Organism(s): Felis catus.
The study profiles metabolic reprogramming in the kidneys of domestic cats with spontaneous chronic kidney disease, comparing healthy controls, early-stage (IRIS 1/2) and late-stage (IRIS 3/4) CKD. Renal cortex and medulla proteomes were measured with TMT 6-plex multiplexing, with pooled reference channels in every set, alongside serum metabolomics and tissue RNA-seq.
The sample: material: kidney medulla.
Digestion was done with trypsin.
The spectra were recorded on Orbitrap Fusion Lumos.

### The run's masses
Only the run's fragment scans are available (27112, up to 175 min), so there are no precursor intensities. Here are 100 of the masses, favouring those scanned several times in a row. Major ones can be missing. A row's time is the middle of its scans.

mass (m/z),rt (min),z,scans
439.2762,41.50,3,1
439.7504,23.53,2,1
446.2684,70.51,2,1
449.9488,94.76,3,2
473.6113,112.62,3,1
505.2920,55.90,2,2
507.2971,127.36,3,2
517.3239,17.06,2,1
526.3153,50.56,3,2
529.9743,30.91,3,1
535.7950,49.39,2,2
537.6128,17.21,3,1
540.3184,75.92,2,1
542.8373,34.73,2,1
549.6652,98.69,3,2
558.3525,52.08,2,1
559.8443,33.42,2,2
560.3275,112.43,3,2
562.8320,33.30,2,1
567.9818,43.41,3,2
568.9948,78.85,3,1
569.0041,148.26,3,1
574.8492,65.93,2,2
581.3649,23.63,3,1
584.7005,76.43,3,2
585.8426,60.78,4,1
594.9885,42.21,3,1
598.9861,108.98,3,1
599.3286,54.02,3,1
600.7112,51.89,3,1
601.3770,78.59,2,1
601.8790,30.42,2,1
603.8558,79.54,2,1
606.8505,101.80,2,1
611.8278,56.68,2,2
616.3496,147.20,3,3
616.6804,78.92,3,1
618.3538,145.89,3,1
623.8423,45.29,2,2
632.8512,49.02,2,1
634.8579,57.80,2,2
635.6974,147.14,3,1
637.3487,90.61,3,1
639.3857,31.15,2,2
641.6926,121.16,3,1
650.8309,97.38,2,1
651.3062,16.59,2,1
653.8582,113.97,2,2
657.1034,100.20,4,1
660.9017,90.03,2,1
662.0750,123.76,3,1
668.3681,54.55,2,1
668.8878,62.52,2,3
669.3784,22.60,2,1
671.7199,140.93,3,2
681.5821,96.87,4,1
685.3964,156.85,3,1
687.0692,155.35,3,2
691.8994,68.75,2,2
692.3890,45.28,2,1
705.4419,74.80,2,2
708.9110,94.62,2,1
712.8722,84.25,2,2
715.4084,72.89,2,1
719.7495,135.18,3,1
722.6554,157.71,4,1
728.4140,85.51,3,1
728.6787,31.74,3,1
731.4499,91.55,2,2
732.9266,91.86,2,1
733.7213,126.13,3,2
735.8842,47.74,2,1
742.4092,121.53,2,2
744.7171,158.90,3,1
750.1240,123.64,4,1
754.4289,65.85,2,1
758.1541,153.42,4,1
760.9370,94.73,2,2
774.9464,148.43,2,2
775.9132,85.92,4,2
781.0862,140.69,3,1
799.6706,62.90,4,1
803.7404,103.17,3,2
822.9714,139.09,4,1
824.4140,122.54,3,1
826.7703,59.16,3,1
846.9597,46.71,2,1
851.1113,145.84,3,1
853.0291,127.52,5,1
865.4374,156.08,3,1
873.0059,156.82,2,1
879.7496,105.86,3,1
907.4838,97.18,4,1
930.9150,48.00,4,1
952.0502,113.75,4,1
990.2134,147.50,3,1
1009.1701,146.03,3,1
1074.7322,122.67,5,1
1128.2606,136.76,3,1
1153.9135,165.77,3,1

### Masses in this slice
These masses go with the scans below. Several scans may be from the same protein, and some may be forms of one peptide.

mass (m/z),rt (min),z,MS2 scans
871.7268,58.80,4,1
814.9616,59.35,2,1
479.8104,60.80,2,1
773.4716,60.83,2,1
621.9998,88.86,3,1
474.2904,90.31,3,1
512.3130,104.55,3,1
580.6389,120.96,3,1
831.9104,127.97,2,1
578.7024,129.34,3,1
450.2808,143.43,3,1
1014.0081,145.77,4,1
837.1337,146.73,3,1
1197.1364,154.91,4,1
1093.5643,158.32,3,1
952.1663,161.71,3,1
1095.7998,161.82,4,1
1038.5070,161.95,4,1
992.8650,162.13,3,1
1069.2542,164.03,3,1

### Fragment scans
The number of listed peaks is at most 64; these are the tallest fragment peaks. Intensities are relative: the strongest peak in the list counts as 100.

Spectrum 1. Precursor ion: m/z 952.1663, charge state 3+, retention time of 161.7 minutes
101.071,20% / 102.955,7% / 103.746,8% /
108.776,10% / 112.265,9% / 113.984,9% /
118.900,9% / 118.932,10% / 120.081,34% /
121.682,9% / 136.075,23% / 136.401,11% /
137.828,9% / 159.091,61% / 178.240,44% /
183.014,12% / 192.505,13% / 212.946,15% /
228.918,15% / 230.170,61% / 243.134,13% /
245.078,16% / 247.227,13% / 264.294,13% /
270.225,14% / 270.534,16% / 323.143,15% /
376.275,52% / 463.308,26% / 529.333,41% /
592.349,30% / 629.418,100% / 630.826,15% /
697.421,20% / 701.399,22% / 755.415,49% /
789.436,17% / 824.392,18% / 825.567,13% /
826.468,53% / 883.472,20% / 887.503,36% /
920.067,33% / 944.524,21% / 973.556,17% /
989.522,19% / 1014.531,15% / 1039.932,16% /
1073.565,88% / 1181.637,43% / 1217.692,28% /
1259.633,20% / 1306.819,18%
Assignments:
376.28,y1
629.42,y4
973.56,y7
1217.69,y9
529.33,b2
697.42,b4
826.47,b5
989.52,b6
120.08,imm F
136.08,imm Y
159.09,imm W
230.17,whole tag
Likeliest peptide: [TMT6plex]-WLPAEYEDGFSLPFGWTPGVK[TMT6plex] 90%
Source protein: Myeloperoxidase (MPO, A0ABI7ZAM4)
Probable co-eluting peptide: [TMT6plex]-TLEQSVGEWLEAVGLQQYESK[TMT6plex], charge 3, m/z 951.51; its peaks: y2 463.31, y3 592.35, b4 701.40, y4 755.42, y5 883.47, b6 887.50, b7 944.52, b8 1073.57, y8 1181.64

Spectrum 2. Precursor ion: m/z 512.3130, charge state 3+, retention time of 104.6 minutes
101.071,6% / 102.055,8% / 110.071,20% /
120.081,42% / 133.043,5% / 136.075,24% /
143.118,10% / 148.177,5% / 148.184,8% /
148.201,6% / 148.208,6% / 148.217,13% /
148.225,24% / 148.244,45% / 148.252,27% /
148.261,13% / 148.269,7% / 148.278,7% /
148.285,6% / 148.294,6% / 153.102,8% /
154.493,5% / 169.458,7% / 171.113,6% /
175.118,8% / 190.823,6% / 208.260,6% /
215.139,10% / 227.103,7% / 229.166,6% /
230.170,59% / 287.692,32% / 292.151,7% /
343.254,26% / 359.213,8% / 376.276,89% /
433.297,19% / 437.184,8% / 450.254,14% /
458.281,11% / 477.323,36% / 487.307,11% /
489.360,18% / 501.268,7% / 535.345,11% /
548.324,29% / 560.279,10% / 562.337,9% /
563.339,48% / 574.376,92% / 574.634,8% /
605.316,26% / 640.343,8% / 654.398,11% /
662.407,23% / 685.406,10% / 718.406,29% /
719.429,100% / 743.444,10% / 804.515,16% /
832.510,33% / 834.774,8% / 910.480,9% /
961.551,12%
Assignments:
376.28,y1
477.32,y2
574.38,y3
287.69,y3^2+
450.25,b2
563.34,b3
662.41,b4
719.43,b5
832.51,b6
961.55,b7
685.41,y4-H2O
535.35,a3
804.52,a6
143.12,internal-GI-CO
171.11,internal-GI
227.10,internal-EP
102.06,imm E
136.08,imm Y
230.17,whole tag
Likeliest peptide: [TMT6plex]-YGIVGLEPTK[TMT6plex] 99%
Source protein: B30.2/SPRY domain-containing protein (SPRYD4, A0ABI7XBX6)

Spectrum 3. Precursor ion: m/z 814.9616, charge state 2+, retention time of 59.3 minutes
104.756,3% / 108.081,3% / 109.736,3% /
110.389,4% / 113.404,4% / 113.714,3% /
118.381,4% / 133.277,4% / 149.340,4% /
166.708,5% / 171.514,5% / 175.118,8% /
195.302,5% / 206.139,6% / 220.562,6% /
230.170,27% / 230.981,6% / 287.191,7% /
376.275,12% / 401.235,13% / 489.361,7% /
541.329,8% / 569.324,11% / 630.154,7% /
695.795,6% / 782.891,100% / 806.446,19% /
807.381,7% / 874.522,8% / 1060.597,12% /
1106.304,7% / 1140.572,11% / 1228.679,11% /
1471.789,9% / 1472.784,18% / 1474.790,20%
Assignments:
376.28,y1
489.36,y2
874.52,y5
1060.60,y6
1228.68,y8
287.19,b1
401.24,b2
569.32,b4
1140.57,b8
541.33,a4
806.45,precursor-NH3^2+
230.17,whole tag
Likeliest peptide: [TMT6plex]-GNPAWQEQLK[TMT6plex] 99%
Source protein: Glutamate--tRNA ligase (EPRS1, A0ABI7W2Q3)

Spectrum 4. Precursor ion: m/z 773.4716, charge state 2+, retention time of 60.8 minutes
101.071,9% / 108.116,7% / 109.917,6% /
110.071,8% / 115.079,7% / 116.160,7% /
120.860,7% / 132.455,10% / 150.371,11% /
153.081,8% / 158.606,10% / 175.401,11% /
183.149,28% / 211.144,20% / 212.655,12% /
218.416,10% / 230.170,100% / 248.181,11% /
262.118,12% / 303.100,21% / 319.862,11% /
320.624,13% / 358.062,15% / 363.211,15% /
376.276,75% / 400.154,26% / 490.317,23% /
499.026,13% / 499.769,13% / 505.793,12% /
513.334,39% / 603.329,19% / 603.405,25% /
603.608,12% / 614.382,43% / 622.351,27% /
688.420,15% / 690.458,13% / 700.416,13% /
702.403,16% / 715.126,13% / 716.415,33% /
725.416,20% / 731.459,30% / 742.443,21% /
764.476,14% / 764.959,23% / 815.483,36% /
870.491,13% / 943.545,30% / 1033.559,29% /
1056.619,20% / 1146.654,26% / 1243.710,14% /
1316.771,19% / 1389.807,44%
Assignments:
376.28,y1
490.32,y2
603.41,y3
731.46,y4
603.33,b5
716.42,b6
815.48,b7
943.55,b8
1056.62,b9
688.42,a6
764.48,precursor-H2O^2+
764.96,precursor-NH3^2+
101.07,imm Q
230.17,whole tag
Likeliest peptide: [TMT6plex]-TSGAGLVQINK[TMT6plex] 99%
Source protein: MRH domain-containing protein (M6PR, A0ABI7ZR65)

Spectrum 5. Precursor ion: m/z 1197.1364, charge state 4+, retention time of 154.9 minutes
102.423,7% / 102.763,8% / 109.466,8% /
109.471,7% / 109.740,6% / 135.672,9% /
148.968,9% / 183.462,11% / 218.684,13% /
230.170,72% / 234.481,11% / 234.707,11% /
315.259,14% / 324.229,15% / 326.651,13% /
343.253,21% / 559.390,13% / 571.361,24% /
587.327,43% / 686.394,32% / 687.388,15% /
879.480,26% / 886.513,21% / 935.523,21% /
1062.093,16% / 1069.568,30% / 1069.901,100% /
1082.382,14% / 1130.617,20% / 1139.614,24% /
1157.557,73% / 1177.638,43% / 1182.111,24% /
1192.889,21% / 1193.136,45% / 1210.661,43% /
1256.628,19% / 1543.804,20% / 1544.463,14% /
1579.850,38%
Assignments:
587.33,y5
1157.56,y11
1256.63,y12
1579.85,y15
1062.09,y17^2+
343.25,b1
571.36,b3
686.39,b4
886.51,b6
935.52,b14^2+
1182.11,b19^2+
1069.57,b24^3+
1139.61,b26^3+
315.26,a1
1192.89,precursor-NH3^4+
324.23,internal-PLL
230.17,whole tag
1069.90,b24^3+ 13C
1193.14,precursor-NH3^4+ 13C
Likeliest peptide: [TMT6plex]-ILDDLSPRDQFNLISFSGDATQWK[TMT6plex]PLLVPASAEDVNQAR 90%
Source protein: Inter-alpha-trypsin inhibitor heavy chain 4 (ITIH4, A0ABI7XZM6)

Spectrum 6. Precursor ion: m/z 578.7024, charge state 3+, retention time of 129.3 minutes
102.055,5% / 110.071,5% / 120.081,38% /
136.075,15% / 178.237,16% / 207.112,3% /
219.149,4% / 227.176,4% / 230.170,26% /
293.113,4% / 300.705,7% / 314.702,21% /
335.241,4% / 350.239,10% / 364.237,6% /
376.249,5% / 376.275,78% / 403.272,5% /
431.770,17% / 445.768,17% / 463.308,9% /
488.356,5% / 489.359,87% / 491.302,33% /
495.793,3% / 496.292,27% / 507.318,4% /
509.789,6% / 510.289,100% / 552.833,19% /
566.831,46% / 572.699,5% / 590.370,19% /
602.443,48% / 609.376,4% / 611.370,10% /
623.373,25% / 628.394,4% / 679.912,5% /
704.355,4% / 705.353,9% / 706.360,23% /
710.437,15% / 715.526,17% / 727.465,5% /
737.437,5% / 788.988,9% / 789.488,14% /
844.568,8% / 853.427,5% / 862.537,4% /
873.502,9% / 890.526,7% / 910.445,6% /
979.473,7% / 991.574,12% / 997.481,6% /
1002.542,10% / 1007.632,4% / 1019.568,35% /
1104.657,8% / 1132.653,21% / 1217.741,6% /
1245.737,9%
Assignments:
376.28,y1
489.36,y2
602.44,y3
715.53,y4
844.57,y5
1007.63,y6
628.39,b3
314.70,b3^2+
727.47,b4
364.24,b4^2+
890.53,b5
445.77,b5^2+
1019.57,b6
510.29,b6^2+
1132.65,b7
566.83,b7^2+
1245.74,b8
623.37,b8^2+
679.91,b9^2+
1217.74,y8-H2O
609.38,y8-H2O^2+
611.37,b3-NH3
710.44,b4-NH3
873.50,b5-NH3
1002.54,b6-NH3
862.54,a5
991.57,a6
1104.66,a7
572.70,precursor-H2O^3+
227.18,internal-LL
293.11,internal-YE
102.06,imm E
136.08,imm Y
230.17,whole tag
Likeliest peptide: [TMT6plex]-RLEVYELLLK[TMT6plex] 99%
Source protein: Inter-alpha-trypsin inhibitor heavy chain 4 (ITIH4, A0ABI7XZM6)

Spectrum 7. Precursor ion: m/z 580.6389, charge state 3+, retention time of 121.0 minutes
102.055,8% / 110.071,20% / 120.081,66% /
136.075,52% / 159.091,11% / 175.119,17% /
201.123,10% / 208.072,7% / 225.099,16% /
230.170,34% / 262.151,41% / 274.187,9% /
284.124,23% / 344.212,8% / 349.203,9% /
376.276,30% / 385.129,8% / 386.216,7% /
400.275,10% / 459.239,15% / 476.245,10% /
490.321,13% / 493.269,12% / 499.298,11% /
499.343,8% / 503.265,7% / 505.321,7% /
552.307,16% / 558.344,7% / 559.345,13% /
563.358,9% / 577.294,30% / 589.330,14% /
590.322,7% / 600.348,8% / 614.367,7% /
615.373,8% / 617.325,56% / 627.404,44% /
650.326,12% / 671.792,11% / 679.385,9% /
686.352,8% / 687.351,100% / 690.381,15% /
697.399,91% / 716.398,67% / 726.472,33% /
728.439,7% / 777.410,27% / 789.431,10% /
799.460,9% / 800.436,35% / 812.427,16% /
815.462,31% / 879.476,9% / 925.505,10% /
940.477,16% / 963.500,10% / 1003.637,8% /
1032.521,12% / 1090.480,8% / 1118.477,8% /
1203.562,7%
Assignments:
175.12,y1
262.15,y2
476.25,y4
577.29,y5
690.38,y6
777.41,y7
940.48,y8
344.21,b1
459.24,b2
687.35,b4
800.44,b5
963.50,b6
1032.52,b7-H2O
136.08,imm Y
230.17,whole tag
Likeliest peptide: [TMT6plex]-NDIDIYSLTVDSR 99%
Source protein: Inter-alpha-trypsin inhibitor heavy chain 4 (ITIH4, A0ABI7XZM6)
Probable co-eluting peptide: [TMT6plex]-GGSWVVIDPTINPR, charge 3, m/z 580.66; its peaks: y3 386.22, y4 499.30, y5 600.35, b4 617.33, y6 697.40, b5 716.40, y7 812.43, b6 815.46, y8 925.51

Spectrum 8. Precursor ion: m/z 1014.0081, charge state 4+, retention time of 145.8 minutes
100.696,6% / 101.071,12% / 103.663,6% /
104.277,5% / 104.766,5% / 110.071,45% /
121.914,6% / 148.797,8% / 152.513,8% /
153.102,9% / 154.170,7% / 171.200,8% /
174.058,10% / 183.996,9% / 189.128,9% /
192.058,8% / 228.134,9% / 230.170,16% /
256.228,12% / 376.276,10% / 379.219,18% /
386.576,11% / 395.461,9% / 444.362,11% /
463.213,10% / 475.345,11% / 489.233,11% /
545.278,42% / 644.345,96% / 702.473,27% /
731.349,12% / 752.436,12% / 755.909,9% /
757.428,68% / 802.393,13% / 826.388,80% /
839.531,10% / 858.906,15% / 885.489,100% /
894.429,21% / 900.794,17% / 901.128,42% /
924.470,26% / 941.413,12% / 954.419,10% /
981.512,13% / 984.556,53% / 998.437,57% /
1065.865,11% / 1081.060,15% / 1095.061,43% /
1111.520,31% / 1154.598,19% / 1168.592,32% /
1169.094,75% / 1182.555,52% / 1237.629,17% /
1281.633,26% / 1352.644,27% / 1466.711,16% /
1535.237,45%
Assignments:
826.39,y7
941.41,y8
998.44,y9
1111.52,y10
1182.56,y11
1281.63,y12
1535.24,y28^2+
545.28,b3
644.35,b4
757.43,b5
885.49,b6
984.56,b7
1095.06,b18^2+
1168.59,b19^2+
901.13,b22^3+
981.51,b25^3+
228.13,internal-QV
101.07,imm Q
110.07,imm H
230.17,whole tag
1169.09,b19^2+ 13C
Likeliest peptide: [TMT6plex]-GEEVLQVPMSSTSPDRVFFHLN[Deamidated]AVALGDGGLYTC[Carbamidomethyl]R 20%; alternatively [TMT6plex]-GEEVLQVPMSSTSPDRVFFHLNAVALGDGGLYTC[Carbamidomethyl]R picked at isotope +1 15%; alternatively anything else 65%
Source protein: Ig-like domain-containing protein (A1BG, A0ABI8APP3), if the peptide is right

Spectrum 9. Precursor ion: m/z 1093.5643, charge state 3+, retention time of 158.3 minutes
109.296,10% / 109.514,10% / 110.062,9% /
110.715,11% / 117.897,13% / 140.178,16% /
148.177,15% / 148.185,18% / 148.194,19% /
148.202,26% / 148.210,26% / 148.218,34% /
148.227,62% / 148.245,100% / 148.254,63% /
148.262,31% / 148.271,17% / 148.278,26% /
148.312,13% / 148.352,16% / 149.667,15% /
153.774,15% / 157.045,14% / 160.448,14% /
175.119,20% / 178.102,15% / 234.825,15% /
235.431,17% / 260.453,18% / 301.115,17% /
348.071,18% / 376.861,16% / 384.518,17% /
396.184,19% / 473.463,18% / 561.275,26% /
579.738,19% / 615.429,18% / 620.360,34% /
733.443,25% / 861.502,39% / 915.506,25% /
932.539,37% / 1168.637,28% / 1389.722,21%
Assignments:
175.12,y1
561.28,y5
915.51,y8
620.36,b4
733.44,b5
861.50,b6
932.54,b7
1389.72,b12
1168.64,y11-CH4SO
301.12,internal-NDA
Likeliest peptide: [TMT6plex]-YVAGIQAQGGTNINDAMLM[Oxidation]AVQLLSNANR 60%; alternatively [TMT6plex]-YVAGIQAQGGTNINDAM[Oxidation]LMAVQLLSNANR 30%
The fragments leave the site open.
Source protein: Inter-alpha-trypsin inhibitor heavy chain 4 (ITIH4, A0ABI7XZM6)

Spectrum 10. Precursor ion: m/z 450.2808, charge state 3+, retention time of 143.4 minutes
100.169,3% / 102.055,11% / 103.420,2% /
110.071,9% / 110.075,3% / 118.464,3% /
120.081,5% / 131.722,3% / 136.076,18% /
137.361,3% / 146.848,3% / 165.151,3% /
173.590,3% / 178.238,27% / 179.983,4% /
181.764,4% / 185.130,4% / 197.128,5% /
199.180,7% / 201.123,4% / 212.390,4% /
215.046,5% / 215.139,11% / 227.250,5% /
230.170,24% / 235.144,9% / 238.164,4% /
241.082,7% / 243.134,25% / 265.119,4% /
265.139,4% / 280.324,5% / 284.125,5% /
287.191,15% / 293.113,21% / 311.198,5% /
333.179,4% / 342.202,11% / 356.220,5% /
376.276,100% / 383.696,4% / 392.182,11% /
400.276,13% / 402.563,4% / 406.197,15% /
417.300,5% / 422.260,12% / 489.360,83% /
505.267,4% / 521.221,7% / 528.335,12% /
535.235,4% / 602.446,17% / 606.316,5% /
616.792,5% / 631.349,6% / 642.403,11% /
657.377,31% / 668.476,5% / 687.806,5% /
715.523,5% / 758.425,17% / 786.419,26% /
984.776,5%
Compared with scan 6, the neutral mass is about 385.26 Da lighter. Shared peaks include that scan's y1, y2, y3 and y4. Shifted by that mass: scan 6's b3 to 243.13 (b2 here), b4 to 342.20 (b3 here), b5 to 505.27 (b4 here).
Assignments:
376.28,y1
489.36,y2
602.45,y3
715.52,y4
243.13,b2
342.20,b3
505.27,b4
215.14,a2
356.22,internal-ELL
392.18,internal-EVY
406.20,internal-YEL
521.22,internal-EVYE
102.06,imm E
136.08,imm Y
230.17,whole tag
Likeliest peptide: LEVYELLLK[TMT6plex] 99%
Source protein: Inter-alpha-trypsin inhibitor heavy chain 4 (ITIH4, A0ABI7XZM6)

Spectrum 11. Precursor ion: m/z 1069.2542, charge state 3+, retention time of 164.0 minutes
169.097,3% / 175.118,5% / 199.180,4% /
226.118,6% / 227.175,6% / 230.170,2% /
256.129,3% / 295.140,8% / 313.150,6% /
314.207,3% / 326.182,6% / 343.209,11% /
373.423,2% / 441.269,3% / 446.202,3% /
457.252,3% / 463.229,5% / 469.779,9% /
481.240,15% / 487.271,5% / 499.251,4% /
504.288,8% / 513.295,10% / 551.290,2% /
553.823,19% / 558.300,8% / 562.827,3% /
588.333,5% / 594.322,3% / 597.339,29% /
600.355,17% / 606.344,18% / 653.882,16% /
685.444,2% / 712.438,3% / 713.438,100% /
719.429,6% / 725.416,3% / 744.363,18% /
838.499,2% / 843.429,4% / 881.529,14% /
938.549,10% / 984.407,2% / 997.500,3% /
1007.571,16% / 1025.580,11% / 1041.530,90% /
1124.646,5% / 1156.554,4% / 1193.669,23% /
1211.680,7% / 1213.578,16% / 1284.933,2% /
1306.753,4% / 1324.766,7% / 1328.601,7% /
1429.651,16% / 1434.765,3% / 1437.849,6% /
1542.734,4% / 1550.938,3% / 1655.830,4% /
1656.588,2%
Assignments:
175.12,y1
343.21,y3
457.25,y4
558.30,y5
744.36,y7
843.43,y8
1041.53,y10
1156.55,y11
1213.58,y12
1328.60,y13
1429.65,y14
1542.73,y15
1655.83,y16
487.27,b2
600.36,b3
713.44,b4
881.53,b6
938.55,b7
1025.58,b8
1124.65,b9
1211.68,b10
1324.77,b11
1437.85,b12
1550.94,b13
326.18,y3-NH3
1007.57,b8-H2O
1193.67,b10-H2O
1306.75,b11-H2O
685.44,a4
169.10,internal-PA
199.18,internal-LL-CO
226.12,internal-PAG
227.18,internal-LL
295.14,internal-TNP-H2O
313.15,internal-TNP
314.21,internal-SLI
499.25,internal-PAGSVS
230.17,whole tag
Likeliest peptide: [TMT6plex]-QELLPAGSVSLIILLTDGDPTVGETNPAR 99%
Source protein: Inter-alpha-trypsin inhibitor heavy chain 4 (ITIH4, A0ABI7XZM6)

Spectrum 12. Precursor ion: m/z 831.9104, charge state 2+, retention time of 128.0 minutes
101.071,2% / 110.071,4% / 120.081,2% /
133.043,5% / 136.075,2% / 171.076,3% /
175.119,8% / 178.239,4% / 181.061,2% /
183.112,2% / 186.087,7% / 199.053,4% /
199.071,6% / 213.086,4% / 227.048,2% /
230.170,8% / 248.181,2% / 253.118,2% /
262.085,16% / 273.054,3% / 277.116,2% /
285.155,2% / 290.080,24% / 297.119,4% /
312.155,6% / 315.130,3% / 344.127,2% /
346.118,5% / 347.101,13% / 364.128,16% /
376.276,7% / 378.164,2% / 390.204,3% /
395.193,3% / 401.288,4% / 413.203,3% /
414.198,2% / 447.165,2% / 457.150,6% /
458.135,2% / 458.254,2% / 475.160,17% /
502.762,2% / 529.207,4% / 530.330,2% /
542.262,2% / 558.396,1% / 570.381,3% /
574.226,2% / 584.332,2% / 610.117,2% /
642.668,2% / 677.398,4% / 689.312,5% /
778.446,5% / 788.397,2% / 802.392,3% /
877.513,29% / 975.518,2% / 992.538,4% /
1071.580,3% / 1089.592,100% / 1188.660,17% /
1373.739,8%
Assignments:
175.12,y1
401.29,y3
530.33,y4
677.40,y5
778.45,y6
877.51,y7
992.54,y8
1089.59,y9
1188.66,y10
1373.74,y12
290.08,b2
347.10,b3
475.16,b4
574.23,b5
975.52,y8-NH3
1071.58,y9-H2O
457.15,b4-H2O
458.14,b4-NH3
133.04,a1
262.09,a2
447.17,a4
186.09,internal-GQ
213.09,internal-PD
277.12,internal-FE
285.16,internal-GQV
297.12,internal-EGQ-H2O
312.16,internal-VPD
315.13,internal-EGQ
378.16,internal-TFE
390.20,internal-FEL
413.20,internal-PDVT
414.20,internal-EGQV
689.31,internal-PDVTFE
101.07,imm Q
120.08,imm F
Likeliest peptide: C[Carbamidomethyl]EGQVPDVTFELLR 99%
Source protein: Ig-like domain-containing protein (A1BG, A0ABI8APP3)

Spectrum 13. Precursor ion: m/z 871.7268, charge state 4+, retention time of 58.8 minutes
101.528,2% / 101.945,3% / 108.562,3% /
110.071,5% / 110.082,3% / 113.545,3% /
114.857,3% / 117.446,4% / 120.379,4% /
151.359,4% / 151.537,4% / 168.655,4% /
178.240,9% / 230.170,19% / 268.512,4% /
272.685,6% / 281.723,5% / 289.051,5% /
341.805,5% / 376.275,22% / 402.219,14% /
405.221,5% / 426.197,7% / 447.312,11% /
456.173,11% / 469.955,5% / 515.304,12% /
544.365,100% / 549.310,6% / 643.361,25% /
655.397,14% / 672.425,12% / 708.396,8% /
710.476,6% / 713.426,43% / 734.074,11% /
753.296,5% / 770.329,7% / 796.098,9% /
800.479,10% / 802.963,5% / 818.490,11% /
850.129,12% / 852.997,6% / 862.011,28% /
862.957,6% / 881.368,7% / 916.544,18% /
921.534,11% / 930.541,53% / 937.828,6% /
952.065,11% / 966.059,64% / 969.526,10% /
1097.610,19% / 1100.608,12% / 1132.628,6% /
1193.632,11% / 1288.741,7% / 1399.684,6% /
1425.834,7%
Assignments: none
Likeliest peptide: unidentified

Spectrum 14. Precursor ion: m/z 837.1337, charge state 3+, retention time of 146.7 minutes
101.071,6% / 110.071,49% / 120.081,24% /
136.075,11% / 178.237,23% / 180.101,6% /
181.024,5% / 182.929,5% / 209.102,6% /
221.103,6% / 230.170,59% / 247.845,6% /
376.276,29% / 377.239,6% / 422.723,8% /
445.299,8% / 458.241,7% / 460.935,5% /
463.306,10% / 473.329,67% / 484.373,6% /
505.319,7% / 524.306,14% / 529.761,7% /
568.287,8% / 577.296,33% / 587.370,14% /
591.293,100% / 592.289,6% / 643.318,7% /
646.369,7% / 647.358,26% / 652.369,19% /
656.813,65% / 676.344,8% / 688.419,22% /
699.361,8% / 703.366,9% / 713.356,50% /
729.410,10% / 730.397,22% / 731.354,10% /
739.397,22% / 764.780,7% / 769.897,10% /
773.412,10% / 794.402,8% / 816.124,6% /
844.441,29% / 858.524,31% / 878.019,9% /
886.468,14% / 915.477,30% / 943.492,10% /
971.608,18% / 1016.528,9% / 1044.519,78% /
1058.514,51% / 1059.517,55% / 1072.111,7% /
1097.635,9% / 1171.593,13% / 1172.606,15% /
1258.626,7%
Assignments:
376.28,y1
473.33,y2
587.37,y3
688.42,y4
858.52,y6
971.61,y7
731.35,b4
844.44,b5
915.48,b6
1044.52,b7
591.29,b8^2+
656.81,b9^2+
713.36,b10^2+
769.90,b11^2+
703.37,a4
1016.53,a7
110.07,imm H
230.17,whole tag
Likeliest peptide: [TMT6plex]-EEGWLAEHMLILGITNPK[TMT6plex] 99%
Source protein: Phosphoenolpyruvate carboxykinase, cytosolic [GTP] (PCK1, A0ABI7WKA3)

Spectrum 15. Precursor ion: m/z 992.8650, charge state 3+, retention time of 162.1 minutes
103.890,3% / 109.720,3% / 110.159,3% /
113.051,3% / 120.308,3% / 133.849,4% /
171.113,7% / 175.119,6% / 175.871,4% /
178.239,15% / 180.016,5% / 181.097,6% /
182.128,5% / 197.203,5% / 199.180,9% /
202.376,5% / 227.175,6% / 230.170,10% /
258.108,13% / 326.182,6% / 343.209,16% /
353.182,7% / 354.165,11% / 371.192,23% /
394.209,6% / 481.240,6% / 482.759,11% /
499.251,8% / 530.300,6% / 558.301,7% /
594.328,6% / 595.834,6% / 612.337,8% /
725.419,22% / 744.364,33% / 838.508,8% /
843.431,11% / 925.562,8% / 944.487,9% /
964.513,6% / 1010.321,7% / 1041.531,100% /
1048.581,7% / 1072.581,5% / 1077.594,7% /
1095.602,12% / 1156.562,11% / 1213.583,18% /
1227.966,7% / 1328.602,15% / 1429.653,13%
Relative to scan 11, the neutral mass is about 229.17 Da lighter. The peaks in common include that scan's y5, y7, y8, y10, y11, y12, y13 and y14. Moved by the same mass: scan 11's b2 to 258.11, b3 to 371.19, b11 to 1095.60.
Assignments:
175.12,y1
343.21,y3
558.30,y5
744.36,y7
843.43,y8
944.49,y9
1041.53,y10
1156.56,y11
1213.58,y12
1328.60,y13
1429.65,y14
258.11,b2
371.19,b3
1095.60,b11
326.18,y3-NH3
353.18,b3-H2O
354.17,b3-NH3
964.51,b10-H2O
1077.59,b11-H2O
199.18,internal-LL-CO
227.18,internal-LL
499.25,internal-PAGSVS
Likeliest peptide: QELLPAGSVSLIILLTDGDPTVGETNPAR 99%
Source protein: Inter-alpha-trypsin inhibitor heavy chain 4 (ITIH4, A0ABI7XZM6)

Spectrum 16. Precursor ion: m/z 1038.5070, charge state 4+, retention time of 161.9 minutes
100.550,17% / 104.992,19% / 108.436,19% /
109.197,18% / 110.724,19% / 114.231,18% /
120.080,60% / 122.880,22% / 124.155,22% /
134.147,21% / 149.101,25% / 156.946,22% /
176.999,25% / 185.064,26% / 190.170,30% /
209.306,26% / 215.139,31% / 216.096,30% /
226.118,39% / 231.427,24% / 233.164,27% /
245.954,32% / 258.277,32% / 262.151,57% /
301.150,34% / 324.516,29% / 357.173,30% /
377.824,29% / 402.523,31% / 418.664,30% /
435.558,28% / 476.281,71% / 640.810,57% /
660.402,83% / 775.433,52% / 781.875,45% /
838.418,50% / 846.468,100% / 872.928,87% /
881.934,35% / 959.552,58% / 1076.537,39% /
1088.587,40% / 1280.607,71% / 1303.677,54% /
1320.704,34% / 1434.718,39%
Assignments:
262.15,y2
476.28,y4
660.40,y6
775.43,y7
846.47,y8
959.55,y9
1088.59,y10
1303.68,y12
1434.72,y13
1280.61,b10
640.81,b10^2+
781.88,b13^2+
838.42,b14^2+
881.93,b15^2+
1076.54,b18^2+
872.93,b15-H2O^2+
215.14,internal-LT
216.10,internal-TN
226.12,internal-PQ
120.08,imm F
Likeliest peptide: HLQM[Oxidation]DIHIFEPQGISFLETESTFMTNELADALTISR 90%
Source protein: Inter-alpha-trypsin inhibitor heavy chain 4 (ITIH4, A0ABI7XZM6)

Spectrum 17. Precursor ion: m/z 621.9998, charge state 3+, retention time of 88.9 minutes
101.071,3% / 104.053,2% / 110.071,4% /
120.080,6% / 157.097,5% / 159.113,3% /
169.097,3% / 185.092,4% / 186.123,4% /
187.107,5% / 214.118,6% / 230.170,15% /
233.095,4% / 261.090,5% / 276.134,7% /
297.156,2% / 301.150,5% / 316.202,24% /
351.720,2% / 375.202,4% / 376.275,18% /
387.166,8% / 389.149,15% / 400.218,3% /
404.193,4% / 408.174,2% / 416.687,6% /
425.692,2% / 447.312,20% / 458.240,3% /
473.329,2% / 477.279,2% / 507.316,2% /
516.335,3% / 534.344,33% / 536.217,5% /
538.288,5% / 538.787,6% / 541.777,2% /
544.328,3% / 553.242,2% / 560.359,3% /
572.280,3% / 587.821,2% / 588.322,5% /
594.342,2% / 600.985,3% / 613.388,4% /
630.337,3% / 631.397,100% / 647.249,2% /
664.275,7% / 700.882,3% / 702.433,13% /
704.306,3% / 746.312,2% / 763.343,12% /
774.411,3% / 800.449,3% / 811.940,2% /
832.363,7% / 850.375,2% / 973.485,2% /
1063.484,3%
Assignments:
376.28,y1
447.31,y2
534.34,y3
631.40,y4
316.20,y4^2+
702.43,y5
351.72,y5^2+
261.09,b2
389.15,b3
536.22,b4
664.28,b5
763.34,b6
850.38,b7
1063.48,b9
516.34,y3-H2O
613.39,y4-H2O
647.25,b5-NH3
746.31,b6-NH3
832.36,b7-H2O
233.10,a2
157.10,internal-PS-CO
159.11,internal-VS-CO
169.10,internal-AP
185.09,internal-PS
186.12,internal-VN-CO
187.11,internal-VS
214.12,internal-VN
276.13,internal-QF
301.15,internal-SVN
375.20,internal-FQV
400.22,internal-VSVN
404.19,internal-QFQ
101.07,imm Q
104.05,imm M
120.08,imm F
230.17,whole tag
Likeliest peptide: MEQFQVSVNVAPSAK[TMT6plex] 99%
Source protein: Inter-alpha-trypsin inhibitor heavy chain 4 (ITIH4, A0ABI7XZM6)

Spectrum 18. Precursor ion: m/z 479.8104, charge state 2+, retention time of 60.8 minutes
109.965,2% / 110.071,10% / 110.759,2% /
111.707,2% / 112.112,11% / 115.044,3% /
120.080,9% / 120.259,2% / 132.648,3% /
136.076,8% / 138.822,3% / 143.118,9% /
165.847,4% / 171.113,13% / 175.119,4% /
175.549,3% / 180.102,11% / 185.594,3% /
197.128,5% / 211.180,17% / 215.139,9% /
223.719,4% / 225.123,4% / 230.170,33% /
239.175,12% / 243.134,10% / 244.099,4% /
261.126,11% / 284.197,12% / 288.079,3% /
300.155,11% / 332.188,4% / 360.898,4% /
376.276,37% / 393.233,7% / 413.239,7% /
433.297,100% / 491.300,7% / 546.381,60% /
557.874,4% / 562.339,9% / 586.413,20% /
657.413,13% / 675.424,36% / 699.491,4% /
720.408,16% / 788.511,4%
Assignments:
376.28,y1
433.30,y2
546.38,y3
675.42,y4
788.51,y5
171.11,b2
284.20,b3
413.24,b4
657.41,y4-H2O
143.12,a2
215.14,internal-LE-CO
225.12,internal-LE-H2O
243.13,internal-LE
300.16,internal-GLE
230.17,whole tag
Likeliest peptide: LGLELGK[TMT6plex] 98%
Source protein: ribose-phosphate diphosphokinase (PRPS2, A0ABI7VWH9)

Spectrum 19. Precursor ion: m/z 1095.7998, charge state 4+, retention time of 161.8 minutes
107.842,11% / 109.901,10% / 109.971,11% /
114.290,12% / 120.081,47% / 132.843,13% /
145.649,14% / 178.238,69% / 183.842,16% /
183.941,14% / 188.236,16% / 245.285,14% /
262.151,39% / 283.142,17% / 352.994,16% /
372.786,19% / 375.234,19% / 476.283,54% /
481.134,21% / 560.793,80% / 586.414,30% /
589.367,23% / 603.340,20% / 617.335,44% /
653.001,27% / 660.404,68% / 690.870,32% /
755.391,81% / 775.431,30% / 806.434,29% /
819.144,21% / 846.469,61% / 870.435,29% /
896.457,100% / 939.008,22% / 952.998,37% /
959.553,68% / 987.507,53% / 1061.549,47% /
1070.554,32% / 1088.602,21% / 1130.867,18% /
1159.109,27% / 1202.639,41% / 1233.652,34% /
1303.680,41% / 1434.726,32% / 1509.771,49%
Against scan 16, the neutral mass is about 229.17 Da heavier. Recurring here: scan 16's y4, y6, y7, y8, y9, y10, y12 and y13. Shifted by that mass, divided by the ion's charge: scan 16's b10 to 1509.77, b10^2+ to 755.39, b13^2+ to 896.46, b14^2+ to 953.00.
Assignments:
262.15,y2
375.23,y3
476.28,y4
589.37,y5
660.40,y6
775.43,y7
846.47,y8
959.55,y9
1088.60,y10
1202.64,y11
1303.68,y12
1434.73,y13
870.44,b5
560.79,b7^2+
1233.65,b8
617.34,b8^2+
690.87,b9^2+
1509.77,b10
755.39,b10^2+
896.46,b13^2+
953.00,b14^2+
806.43,b5-CH4SO
987.51,b15-H2O^2+
283.14,internal-PQG
120.08,imm F
Likeliest peptide: [TMT6plex]-HLQM[Oxidation]DIHIFEPQGISFLETESTFMTNELADALTISR 99%
Source protein: Inter-alpha-trypsin inhibitor heavy chain 4 (ITIH4, A0ABI7XZM6)

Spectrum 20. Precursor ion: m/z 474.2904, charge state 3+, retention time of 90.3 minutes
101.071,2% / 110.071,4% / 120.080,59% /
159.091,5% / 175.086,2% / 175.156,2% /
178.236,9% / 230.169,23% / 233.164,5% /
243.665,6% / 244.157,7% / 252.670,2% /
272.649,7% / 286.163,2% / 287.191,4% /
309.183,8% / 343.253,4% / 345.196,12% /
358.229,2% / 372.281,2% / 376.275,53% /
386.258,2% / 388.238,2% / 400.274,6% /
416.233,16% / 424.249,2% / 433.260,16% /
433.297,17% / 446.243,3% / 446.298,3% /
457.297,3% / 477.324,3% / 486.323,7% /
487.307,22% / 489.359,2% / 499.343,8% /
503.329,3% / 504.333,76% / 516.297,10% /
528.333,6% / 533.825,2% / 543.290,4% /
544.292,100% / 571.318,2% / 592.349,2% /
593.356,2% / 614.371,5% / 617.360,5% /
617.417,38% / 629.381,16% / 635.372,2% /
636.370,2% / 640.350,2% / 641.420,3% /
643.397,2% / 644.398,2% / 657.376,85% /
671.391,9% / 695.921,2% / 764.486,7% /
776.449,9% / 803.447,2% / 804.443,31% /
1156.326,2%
Assignments:
376.28,y1
504.33,y2
252.67,y2^2+
617.42,y3
764.49,y4
345.20,b1
416.23,b2
544.29,b3
657.38,b4
804.44,b5
486.32,y2-H2O
487.31,y2-NH3
244.16,y2-NH3^2+
640.35,b4-NH3
388.24,a2
516.30,a3
629.38,a4
776.45,a5
101.07,imm Q
120.08,imm F
230.17,whole tag
Likeliest peptide: [TMT6plex]-DAQLFIQK[TMT6plex] 99%
Source protein: Catalase (CAT, A0ABI7Z787)

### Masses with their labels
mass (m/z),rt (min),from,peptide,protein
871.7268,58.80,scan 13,not assigned,-
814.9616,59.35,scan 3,[TMT6plex]-GNPAWQEQLK[TMT6plex],EPRS1
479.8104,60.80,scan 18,LGLELGK[TMT6plex],PRPS2
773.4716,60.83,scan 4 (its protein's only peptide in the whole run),[TMT6plex]-TSGAGLVQINK[TMT6plex],M6PR (rests on one peptide)
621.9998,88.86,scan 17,MEQFQVSVNVAPSAK[TMT6plex],ITIH4
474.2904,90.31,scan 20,[TMT6plex]-DAQLFIQK[TMT6plex],CAT
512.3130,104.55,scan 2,[TMT6plex]-YGIVGLEPTK[TMT6plex],SPRYD4
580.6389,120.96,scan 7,[TMT6plex]-NDIDIYSLTVDSR,ITIH4
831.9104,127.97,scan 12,C[Carbamidomethyl]EGQVPDVTFELLR,A1BG
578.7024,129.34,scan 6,[TMT6plex]-RLEVYELLLK[TMT6plex],ITIH4
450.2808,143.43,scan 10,LEVYELLLK[TMT6plex],ITIH4
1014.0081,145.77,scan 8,[TMT6plex]-GEEVLQVPMSSTSPDRVFFHLN[Deamidated]AVALGDGGLYTC[Carbamidomethyl]R (only a guess),"A1BG, if the peptide is right"
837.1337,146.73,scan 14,[TMT6plex]-EEGWLAEHMLILGITNPK[TMT6plex],PCK1
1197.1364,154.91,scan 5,[TMT6plex]-ILDDLSPRDQFNLISFSGDATQWK[TMT6plex]PLLVPASAEDVNQAR,ITIH4
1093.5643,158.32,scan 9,[TMT6plex]-YVAGIQAQGGTNINDAMLM[Oxidation]AVQLLSNANR (site uncertain),ITIH4
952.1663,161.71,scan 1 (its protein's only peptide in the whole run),[TMT6plex]-WLPAEYEDGFSLPFGWTPGVK[TMT6plex],MPO (rests on one peptide)
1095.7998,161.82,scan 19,[TMT6plex]-HLQM[Oxidation]DIHIFEPQGISFLETESTFMTNELADALTISR,ITIH4
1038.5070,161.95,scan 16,HLQM[Oxidation]DIHIFEPQGISFLETESTFMTNELADALTISR,ITIH4
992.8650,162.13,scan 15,QELLPAGSVSLIILLTDGDPTVGETNPAR,ITIH4
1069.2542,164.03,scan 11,[TMT6plex]-QELLPAGSVSLIILLTDGDPTVGETNPAR,ITIH4

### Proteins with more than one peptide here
- Scans 5, 6, 7, 9, 10, 11, 15, 16, 17 and 19: 8 peptides of Inter-alpha-trypsin inhibitor heavy chain 4 (ITIH4, A0ABI7XZM6). These scans cover residues 86-98, 180-194, 208-217, 226-261, 354-392 and 394-451 of its 988 residues.